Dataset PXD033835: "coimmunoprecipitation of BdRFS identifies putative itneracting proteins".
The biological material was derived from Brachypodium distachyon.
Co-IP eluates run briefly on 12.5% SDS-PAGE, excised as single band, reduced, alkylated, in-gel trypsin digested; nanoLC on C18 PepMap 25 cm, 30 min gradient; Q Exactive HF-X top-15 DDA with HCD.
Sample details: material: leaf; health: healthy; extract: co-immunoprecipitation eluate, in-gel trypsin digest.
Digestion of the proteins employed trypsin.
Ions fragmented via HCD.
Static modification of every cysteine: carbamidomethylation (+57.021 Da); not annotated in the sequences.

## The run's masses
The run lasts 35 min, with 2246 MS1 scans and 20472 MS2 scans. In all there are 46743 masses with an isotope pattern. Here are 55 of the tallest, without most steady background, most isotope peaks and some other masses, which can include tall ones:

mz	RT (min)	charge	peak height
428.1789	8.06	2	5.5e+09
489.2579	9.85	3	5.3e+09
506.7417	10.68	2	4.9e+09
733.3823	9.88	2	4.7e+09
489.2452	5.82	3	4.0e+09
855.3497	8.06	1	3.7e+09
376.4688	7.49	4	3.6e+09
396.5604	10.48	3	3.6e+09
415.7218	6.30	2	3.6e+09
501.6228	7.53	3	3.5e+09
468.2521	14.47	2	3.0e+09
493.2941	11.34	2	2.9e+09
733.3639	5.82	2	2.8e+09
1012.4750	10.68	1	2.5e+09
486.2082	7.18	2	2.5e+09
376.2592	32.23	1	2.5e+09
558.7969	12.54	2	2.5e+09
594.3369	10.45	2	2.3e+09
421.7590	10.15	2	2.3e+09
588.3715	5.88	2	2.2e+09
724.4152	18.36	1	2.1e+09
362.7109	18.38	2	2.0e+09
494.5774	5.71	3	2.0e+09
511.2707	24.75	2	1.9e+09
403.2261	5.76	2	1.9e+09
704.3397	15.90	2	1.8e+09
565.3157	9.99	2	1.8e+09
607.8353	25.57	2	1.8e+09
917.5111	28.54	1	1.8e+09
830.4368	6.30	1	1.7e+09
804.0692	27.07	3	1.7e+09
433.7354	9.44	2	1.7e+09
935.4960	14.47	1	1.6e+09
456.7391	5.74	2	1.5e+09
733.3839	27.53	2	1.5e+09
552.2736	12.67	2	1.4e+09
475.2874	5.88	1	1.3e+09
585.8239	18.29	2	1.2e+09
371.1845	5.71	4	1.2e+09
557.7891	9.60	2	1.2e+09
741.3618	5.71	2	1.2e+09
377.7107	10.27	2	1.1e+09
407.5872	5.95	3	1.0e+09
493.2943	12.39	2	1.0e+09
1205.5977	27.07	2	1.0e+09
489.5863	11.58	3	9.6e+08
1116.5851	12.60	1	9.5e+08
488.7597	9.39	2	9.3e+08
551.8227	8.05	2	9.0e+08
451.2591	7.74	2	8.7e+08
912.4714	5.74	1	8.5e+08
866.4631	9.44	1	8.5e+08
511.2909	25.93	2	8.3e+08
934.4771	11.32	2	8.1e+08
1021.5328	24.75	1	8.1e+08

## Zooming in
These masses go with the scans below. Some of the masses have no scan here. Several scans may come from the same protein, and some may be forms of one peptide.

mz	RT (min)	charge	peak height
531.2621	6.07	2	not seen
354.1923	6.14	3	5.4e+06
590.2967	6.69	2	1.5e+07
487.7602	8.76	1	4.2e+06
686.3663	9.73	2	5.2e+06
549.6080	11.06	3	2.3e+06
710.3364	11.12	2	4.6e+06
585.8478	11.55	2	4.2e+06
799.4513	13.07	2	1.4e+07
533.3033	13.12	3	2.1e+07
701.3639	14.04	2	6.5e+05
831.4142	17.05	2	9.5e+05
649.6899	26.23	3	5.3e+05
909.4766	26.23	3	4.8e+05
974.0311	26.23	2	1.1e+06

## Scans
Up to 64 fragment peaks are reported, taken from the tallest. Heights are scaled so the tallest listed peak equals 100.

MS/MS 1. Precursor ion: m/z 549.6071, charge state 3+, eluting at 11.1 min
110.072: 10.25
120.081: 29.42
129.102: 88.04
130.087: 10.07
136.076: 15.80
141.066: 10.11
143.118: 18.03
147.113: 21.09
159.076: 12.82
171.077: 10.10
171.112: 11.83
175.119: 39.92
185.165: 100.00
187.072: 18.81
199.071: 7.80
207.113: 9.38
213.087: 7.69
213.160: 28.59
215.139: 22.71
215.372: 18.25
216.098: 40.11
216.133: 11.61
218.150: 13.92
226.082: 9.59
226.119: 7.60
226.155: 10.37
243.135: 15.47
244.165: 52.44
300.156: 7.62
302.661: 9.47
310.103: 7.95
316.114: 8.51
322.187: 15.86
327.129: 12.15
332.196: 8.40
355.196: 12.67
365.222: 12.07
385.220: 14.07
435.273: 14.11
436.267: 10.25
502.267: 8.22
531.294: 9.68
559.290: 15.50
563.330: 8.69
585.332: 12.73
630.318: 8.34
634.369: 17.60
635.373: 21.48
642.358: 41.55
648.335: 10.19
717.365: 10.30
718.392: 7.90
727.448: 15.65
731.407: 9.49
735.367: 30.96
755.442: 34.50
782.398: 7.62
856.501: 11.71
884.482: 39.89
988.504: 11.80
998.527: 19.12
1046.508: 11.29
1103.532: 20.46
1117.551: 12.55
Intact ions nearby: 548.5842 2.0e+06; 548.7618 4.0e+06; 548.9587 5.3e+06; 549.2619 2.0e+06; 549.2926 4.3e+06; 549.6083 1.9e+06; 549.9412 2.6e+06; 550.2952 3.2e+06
Rank 1: IEGVMAGEEGEELRK
How sure: 90%
Marked peaks:
y1-H2O+: 129.102
a2+: 215.139
y1+: 147.113
b2+: 243.135
y10+: 1117.551
y9+: 1046.508
y1-NH3+: 130.087
y6+: 731.407
b3+: 300.156

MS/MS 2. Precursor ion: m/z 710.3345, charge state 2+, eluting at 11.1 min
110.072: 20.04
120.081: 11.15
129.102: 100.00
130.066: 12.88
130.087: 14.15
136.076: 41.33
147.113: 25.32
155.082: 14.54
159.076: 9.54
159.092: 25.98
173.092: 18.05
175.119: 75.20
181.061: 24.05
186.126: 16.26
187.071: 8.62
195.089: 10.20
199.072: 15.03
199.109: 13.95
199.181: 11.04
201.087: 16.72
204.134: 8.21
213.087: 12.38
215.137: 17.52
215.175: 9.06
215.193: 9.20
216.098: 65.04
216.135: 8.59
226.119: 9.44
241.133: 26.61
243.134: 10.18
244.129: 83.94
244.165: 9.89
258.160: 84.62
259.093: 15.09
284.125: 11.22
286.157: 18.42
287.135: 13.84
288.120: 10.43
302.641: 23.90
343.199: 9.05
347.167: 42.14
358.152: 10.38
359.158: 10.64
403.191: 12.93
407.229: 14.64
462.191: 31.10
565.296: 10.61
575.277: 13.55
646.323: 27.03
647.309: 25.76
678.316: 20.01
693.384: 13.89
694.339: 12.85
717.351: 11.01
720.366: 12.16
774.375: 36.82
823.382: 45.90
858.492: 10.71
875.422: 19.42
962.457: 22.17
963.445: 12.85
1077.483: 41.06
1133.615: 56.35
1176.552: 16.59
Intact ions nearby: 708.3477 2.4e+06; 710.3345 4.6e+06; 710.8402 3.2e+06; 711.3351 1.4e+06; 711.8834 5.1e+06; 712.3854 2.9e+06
Rank 1: SGVVDSTGAAIN(deam)GDR
How sure: 90%
Marked peaks:
b3+: 244.129
y1+: 175.119
y3+: 347.167
y11+: 1077.483
y4+: 462.191
y6+: 646.323
y10+: 962.457
y9+: 875.422
y12+: 1176.552
y5+: 575.277
y7+: 717.351
b3-H2O+: 226.119
b4+: 343.199
a3+: 216.135

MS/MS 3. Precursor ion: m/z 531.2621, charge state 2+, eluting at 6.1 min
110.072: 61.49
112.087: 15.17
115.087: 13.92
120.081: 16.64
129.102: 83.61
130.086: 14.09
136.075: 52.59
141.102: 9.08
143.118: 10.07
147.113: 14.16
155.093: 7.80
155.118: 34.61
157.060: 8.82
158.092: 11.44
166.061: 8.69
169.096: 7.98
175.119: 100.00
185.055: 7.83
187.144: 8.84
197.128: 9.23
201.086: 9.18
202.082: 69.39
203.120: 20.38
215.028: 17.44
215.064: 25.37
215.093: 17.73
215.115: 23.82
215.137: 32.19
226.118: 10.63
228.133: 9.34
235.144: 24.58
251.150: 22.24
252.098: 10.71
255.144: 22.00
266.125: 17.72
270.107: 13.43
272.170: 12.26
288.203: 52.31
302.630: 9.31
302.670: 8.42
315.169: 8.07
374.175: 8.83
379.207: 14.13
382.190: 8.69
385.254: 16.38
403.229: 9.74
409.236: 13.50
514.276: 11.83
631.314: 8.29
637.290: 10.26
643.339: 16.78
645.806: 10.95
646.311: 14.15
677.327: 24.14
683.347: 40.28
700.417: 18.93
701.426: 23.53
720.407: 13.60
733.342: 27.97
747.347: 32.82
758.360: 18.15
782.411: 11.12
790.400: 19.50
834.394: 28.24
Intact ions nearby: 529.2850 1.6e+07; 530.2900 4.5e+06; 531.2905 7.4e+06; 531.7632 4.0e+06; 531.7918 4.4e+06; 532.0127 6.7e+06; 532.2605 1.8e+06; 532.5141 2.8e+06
Rank 1: GGLTSNEVER
How sure: 85%
Also possible: something else (15%)
Marked peaks:
y1+: 175.119
y7+: 834.394
y6+: 733.342
b8+: 758.360
immonium R-NH3: 112.087
y5+: 646.311
y1-NH3+: 158.092
y3+: 403.229
b3+: 228.133

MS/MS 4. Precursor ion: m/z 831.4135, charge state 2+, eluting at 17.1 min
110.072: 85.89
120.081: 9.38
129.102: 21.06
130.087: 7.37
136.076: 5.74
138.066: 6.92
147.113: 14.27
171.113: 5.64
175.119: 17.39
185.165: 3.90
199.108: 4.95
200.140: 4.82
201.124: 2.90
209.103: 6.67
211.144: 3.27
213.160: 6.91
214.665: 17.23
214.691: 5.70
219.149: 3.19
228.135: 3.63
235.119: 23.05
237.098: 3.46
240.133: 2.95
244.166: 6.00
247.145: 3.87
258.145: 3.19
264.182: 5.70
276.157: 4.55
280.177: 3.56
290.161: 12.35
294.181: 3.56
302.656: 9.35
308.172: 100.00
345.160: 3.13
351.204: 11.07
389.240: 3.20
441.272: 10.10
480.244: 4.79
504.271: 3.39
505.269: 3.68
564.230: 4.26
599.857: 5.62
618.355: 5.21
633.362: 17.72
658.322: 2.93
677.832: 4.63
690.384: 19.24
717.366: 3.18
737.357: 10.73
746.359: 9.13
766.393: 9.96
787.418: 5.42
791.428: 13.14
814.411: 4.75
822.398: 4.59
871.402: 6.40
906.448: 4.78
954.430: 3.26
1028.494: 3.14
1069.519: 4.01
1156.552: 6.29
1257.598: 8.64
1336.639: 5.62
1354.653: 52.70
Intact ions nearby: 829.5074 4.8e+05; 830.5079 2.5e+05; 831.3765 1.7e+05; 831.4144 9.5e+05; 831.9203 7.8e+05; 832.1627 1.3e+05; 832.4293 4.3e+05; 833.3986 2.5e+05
Rank 1: VAHPTSYDTPLEGFK
How sure: 99%
Marked peaks:
b3+: 308.172
immonium H: 110.072
y12+: 1354.653
internal HP: 235.119
y1-H2O+: 129.102
y6+: 690.384
y1+: 147.113
y7+: 791.428
b3-H2O+: 290.161
y3+: 351.204
y13-H2O++: 737.357
immonium F: 120.081
y13++: 746.359
y11+: 1257.598
y1-NH3+: 130.087
internal AH: 209.103
b8+: 871.402
y10+: 1156.552
immonium Y: 136.076
b2+: 171.113
y12-H2O+: 1336.639
internal PT: 199.108
y4+: 480.244
y8+: 906.448
y12++: 677.832
parent-H2O++: 822.398
internal PTSYD: 564.230
y9+: 1069.519
a3+: 280.177
y2+: 294.181
internal PL: 211.144
b9-H2O+: 954.430

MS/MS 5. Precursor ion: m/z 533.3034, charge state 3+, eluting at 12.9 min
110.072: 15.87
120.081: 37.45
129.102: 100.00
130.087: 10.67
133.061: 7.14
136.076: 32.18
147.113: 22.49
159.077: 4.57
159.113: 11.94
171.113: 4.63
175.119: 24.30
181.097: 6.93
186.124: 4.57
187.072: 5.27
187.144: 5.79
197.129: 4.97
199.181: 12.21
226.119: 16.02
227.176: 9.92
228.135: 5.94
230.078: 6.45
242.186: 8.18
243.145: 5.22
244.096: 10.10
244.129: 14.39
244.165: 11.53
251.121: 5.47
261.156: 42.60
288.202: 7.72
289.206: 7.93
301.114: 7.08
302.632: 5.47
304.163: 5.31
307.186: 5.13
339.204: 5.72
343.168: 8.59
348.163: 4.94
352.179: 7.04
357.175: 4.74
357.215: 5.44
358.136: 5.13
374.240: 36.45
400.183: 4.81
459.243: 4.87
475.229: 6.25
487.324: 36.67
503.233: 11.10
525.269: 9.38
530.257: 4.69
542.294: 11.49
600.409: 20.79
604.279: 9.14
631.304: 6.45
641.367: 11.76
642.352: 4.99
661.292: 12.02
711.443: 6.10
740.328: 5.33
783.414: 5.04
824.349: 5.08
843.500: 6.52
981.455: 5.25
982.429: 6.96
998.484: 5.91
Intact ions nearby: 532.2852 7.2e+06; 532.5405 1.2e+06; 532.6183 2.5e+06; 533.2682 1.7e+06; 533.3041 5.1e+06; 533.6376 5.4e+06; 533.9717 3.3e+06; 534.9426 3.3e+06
Rank 1: LKDANVNDQIILNK
How sure: 99%
Marked peaks:
y1-H2O+: 129.102
y2+: 261.156
y4+: 487.324
y3+: 374.240
y1+: 147.113
y5+: 600.409
y2-NH3+: 244.129
b6+: 641.367
y4++: 244.165
b5+: 542.294
y1-NH3+: 130.087
b5-NH3+: 525.269
b2+: 242.186
internal DAN: 301.114
y7+: 843.500
y6-NH3+: 711.443
b9+: 998.484
b3-H2O+: 339.204
b3+: 357.215
b9-NH3+: 981.455
y2-H2O+: 243.145
internal NDQ: 358.136
internal DANV: 400.183
internal DQI: 357.175

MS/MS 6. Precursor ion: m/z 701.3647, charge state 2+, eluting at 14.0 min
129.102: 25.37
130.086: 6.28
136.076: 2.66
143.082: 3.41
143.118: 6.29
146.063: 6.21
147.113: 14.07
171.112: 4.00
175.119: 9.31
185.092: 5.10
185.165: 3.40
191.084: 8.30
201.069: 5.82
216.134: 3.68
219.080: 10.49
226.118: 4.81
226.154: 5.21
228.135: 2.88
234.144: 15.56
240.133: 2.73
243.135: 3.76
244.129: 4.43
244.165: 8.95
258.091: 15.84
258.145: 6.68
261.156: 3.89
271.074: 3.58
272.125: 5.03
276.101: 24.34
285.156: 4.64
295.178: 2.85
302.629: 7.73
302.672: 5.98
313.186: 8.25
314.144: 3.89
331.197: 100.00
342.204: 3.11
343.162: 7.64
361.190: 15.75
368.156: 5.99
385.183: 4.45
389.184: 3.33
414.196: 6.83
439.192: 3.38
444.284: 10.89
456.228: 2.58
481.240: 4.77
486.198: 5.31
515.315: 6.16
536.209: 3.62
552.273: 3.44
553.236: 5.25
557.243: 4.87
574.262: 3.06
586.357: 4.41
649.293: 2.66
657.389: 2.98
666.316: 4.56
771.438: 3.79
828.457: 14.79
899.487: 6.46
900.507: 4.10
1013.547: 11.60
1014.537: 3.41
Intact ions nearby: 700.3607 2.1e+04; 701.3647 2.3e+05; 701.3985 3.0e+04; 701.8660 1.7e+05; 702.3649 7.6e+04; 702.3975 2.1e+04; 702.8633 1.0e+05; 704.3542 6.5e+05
Rank 1: MSGLNAGNAAAIPSK
How sure: 99%
Marked peaks:
y3+: 331.197
y1-H2O+: 129.102
b3+: 276.101
b3-H2O+: 258.091
a4+: 361.190
y2+: 234.144
y9+: 828.457
y1+: 147.113
y11+: 1013.547
y4+: 444.284
b2+: 219.080
a2+: 191.084
y3-H2O+: 313.186
internal SGL: 258.145
y10+: 899.487
internal GL-CO: 143.118
y1-NH3+: 130.086
y5+: 515.315
b2-H2O+: 201.069
b5-NH3+: 486.198
internal PS: 185.092
b6-NH3+: 557.243
internal GLN: 285.156
y6+: 586.357
internal GL: 171.112
internal AGNA: 314.144
y8+: 771.438
y2-H2O+: 216.134
internal AA: 143.082
b4+: 389.184
b6+: 574.262
y7+: 657.389
internal LN: 228.135
internal SGL-H2O: 240.133

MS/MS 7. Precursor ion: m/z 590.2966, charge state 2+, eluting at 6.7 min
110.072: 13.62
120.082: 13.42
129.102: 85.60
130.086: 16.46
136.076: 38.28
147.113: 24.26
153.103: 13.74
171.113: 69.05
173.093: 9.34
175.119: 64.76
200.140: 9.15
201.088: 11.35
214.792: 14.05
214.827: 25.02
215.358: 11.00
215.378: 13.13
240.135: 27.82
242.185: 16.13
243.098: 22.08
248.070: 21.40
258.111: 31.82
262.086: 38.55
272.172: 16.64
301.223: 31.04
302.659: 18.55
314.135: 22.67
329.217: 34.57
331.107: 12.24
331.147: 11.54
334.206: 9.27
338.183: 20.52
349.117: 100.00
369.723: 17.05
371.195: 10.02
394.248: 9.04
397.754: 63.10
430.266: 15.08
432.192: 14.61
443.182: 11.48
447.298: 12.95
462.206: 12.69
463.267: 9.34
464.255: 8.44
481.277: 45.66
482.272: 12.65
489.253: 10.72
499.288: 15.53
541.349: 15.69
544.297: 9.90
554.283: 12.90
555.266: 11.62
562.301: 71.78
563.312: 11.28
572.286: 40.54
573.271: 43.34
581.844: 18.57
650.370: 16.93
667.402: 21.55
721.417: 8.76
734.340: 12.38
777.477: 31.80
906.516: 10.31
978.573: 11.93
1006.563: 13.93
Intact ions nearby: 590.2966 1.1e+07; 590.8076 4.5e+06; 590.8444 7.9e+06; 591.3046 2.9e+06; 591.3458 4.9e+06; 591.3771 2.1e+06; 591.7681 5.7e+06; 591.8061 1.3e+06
Rank 1: no peptide assigned

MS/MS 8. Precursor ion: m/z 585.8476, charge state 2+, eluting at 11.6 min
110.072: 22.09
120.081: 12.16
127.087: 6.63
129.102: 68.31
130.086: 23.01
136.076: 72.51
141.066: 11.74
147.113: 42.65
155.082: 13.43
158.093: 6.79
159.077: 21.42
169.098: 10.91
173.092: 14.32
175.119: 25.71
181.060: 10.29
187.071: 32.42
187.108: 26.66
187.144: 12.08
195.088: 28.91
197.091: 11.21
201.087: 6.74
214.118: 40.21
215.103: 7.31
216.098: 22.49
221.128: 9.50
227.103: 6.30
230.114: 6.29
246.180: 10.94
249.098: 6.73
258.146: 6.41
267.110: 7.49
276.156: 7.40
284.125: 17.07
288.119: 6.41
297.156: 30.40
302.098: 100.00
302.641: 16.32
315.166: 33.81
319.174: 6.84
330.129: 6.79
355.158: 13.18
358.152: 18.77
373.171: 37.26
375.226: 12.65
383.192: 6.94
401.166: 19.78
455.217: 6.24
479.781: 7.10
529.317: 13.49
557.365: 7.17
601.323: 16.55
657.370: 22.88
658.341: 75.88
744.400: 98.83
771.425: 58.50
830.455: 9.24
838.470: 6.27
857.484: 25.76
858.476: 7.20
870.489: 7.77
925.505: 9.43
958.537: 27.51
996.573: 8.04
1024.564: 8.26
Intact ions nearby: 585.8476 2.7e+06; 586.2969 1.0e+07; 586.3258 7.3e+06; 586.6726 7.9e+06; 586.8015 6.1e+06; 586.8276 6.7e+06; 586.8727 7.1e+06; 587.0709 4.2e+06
Rank 1: (ac)-ATSARPLVSVK
How sure: 85%
Also possible: something else (15%)
Marked peaks:
y1-H2O+: 129.102
y1+: 147.113
b4+: 373.171
a2+: 187.108
y1-NH3+: 130.086
b3-H2O+: 284.125
y10++: 529.317
b4-H2O+: 355.158
b2-H2O+: 197.091
y2+: 246.180
b9+: 925.505
b10+: 1024.564
a10+: 996.573
b2+: 215.103
b8+: 838.470
Probably co-isolated: ADDVIGPEVEK/2 at m/z 586.30, with b2+ 187.071, y2+ 276.156, b3+ 302.098, b4+ 401.166, y6+ 658.341, y7+ 771.425, y8+ 870.489

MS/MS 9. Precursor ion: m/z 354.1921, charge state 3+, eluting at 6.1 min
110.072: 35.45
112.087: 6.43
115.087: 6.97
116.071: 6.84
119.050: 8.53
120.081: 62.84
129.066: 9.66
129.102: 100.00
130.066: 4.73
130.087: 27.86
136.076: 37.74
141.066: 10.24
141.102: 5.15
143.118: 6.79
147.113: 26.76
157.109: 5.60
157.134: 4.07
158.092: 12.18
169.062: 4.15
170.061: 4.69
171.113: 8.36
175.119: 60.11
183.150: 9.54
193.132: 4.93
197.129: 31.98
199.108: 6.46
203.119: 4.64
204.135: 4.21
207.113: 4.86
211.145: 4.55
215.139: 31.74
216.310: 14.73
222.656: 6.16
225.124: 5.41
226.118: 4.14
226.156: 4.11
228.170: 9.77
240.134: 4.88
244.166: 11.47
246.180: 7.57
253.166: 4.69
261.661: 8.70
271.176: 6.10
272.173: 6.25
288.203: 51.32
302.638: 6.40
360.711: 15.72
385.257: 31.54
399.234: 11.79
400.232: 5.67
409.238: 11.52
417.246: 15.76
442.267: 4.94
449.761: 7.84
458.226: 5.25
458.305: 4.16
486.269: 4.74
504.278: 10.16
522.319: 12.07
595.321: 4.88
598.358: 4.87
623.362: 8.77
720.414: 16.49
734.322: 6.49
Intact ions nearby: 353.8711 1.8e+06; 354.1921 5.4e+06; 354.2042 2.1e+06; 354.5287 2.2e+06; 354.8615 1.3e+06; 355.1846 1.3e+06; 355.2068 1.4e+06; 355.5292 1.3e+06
Rank 1: VKVDDSELR
How sure: 99%
Marked peaks:
y1+: 175.119
y2+: 288.203
y3+: 417.246
y1-NH3+: 158.092
y3-H2O+: 399.234
y4+: 504.278
b2+: 228.170
immonium R-NH3: 112.087
y2-NH3+: 271.176
y1-H2O+: 157.109
internal KVDD: 458.226
b4+: 442.267
y4-H2O+: 486.269
b2-NH3+: 211.145
Probably co-isolated: ELPPTHPIR/3 at m/z 353.87, with y3+ 385.257, y4+ 522.319, y5+ 623.362, y6+ 720.414

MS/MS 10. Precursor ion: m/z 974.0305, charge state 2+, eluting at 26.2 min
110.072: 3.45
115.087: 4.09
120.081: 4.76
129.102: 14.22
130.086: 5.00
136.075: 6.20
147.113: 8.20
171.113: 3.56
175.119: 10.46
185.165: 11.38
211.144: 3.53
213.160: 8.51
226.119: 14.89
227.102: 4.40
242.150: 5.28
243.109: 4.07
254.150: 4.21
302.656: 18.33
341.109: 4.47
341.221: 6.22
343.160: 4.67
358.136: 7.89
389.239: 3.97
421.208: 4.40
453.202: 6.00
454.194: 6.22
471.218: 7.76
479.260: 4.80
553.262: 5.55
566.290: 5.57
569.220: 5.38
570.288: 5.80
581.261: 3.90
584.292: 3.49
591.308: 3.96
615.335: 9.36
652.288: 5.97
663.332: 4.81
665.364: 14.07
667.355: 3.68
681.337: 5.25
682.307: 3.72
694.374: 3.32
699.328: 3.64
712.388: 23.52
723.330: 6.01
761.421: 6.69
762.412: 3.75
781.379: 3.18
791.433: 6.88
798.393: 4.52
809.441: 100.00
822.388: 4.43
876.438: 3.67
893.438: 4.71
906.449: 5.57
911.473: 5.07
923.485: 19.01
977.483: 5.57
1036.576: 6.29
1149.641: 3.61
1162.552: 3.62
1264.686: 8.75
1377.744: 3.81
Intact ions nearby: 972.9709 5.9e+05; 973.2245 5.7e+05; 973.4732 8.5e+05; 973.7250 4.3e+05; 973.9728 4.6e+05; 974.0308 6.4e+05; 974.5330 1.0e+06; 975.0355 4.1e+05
Rank 1: VLQNDIDLLNPPPELEK
How sure: 99%
Marked peaks:
y7+: 809.441
y6+: 712.388
y8+: 923.485
y1-H2O+: 129.102
b6-H2O+: 665.364
a2+: 185.165
y5+: 615.335
y11+: 1264.686
b2+: 213.160
y1+: 147.113
internal QND: 358.136
internal LQND: 471.218
y7-H2O+: 791.433
y9+: 1036.576
b3+: 341.221
b5+: 570.288
y8-NH3+: 906.449
b5-NH3+: 553.262
internal LQ: 242.150
b8+: 911.473
y1-NH3+: 130.086
internal PPPELE: 663.332
internal NDI: 343.160
b7+: 798.393
internal PE: 227.102
internal PPPE: 421.208
internal QN: 243.109
y3+: 389.239
y12+: 1377.744
y10+: 1149.641
y6-H2O+: 694.374
b7-NH3+: 781.379

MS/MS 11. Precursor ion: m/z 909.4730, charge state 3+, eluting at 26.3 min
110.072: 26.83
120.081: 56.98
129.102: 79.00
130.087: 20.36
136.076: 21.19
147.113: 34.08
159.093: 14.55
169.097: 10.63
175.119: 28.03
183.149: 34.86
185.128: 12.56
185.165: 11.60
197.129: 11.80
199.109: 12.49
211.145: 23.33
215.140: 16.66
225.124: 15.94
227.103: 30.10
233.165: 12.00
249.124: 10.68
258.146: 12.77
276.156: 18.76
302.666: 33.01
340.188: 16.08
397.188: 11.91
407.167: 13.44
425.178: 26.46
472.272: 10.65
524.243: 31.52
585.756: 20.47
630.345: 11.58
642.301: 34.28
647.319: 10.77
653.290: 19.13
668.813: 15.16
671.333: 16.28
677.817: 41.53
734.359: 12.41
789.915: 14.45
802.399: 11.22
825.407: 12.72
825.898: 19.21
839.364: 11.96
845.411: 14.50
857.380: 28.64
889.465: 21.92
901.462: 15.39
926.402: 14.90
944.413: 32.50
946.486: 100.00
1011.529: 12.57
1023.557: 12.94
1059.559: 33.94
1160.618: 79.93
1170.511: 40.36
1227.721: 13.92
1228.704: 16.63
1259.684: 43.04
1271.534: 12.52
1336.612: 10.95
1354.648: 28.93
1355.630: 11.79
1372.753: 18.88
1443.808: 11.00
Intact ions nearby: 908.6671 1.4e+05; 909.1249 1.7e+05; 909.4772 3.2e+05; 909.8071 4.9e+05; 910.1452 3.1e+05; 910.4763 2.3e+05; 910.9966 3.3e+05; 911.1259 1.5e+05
Rank 1: EASHVEGFSPELALVTIGGGKELEEK
How sure: 99%
Marked peaks:
y9+: 946.486
y11+: 1160.618
y1-H2O+: 129.102
immonium F: 120.081
y12+: 1259.684
b13++: 677.817
b11+: 1170.511
b12++: 642.301
y1+: 147.113
y10+: 1059.559
b9+: 944.413
b5+: 524.243
internal PE: 227.103
b8+: 857.380
immonium H: 110.072
b4+: 425.178
y8+: 889.465
b11++: 585.756
y1-NH3+: 130.087
b6+: 653.290
y13+: 1372.753
y2+: 276.156
internal TI: 215.140
internal PEL: 340.188
b13-H2O++: 668.813
b9-H2O+: 926.402
b4-H2O+: 407.167
y2-H2O+: 258.146
b16-H2O++: 825.407
internal LA: 185.128
internal PE-CO: 199.109
b14++: 734.359
b8-H2O+: 839.364
internal TI-H2O: 197.129
y12++: 630.345
y14+: 1443.808
b13-H2O+: 1336.612
y5+: 647.319

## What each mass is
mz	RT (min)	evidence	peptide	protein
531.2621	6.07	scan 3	GGLTSNEVER	phosphoglucomutase (alpha-D-glucose-1,6-bisphosphate-dependent) (A0A0Q3K268)
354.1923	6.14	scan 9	VKVDDSELR	proline--tRNA ligase (I1H3G0)
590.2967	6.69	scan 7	unknown	-
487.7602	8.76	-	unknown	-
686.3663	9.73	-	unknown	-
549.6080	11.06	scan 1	IEGVMAGEEGEELRK	Glycosyltransferase (I1I4B4)
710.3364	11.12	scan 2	SGVVDSTGAAIN(deam)GDR	phosphoglucomutase (alpha-D-glucose-1,6-bisphosphate-dependent) (A0A0Q3K268)
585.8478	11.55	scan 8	(ac)-ATSARPLVSVK	a variant or close relative of Large ribosomal subunit protein uL4 C-terminal domain-containing protein (I1H339)
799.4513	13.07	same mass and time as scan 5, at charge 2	LKDANVNDQIILNK	50S ribosomal protein L21, chloroplastic (I1HZC3)
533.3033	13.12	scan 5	LKDANVNDQIILNK	50S ribosomal protein L21, chloroplastic (I1HZC3)
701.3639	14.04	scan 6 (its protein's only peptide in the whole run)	MSGLNAGNAAAIPSK	Non-specific lipid-transfer protein (I1INJ8) (rests on one peptide)
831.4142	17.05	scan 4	VAHPTSYDTPLEGFK	phosphoglucomutase (alpha-D-glucose-1,6-bisphosphate-dependent) (A0A0Q3K268)
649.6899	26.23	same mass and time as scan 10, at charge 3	VLQNDIDLLNPPPELEK	a variant or close relative of 40S ribosomal protein S27 (I1IX73)
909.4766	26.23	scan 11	EASHVEGFSPELALVTIGGGKELEEK	proline--tRNA ligase (I1H3G0)
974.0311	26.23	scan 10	VLQNDIDLLNPPPELEK	a variant or close relative of 40S ribosomal protein S27 (I1IX73)

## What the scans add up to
- Scans 2, 3 and 4: 3 peptides of phosphoglucomutase (alpha-D-glucose-1,6-bisphosphate-dependent) (LOC100828045, A0A0Q3K268). These scans cover residues 237-246, 294-308 and 383-397 of its 656 residues.
- Scans 9 and 11: 2 peptides of proline--tRNA ligase (LOC100829224, I1H3G0). These scans cover residues 139-164 and 382-390 of its 543 residues.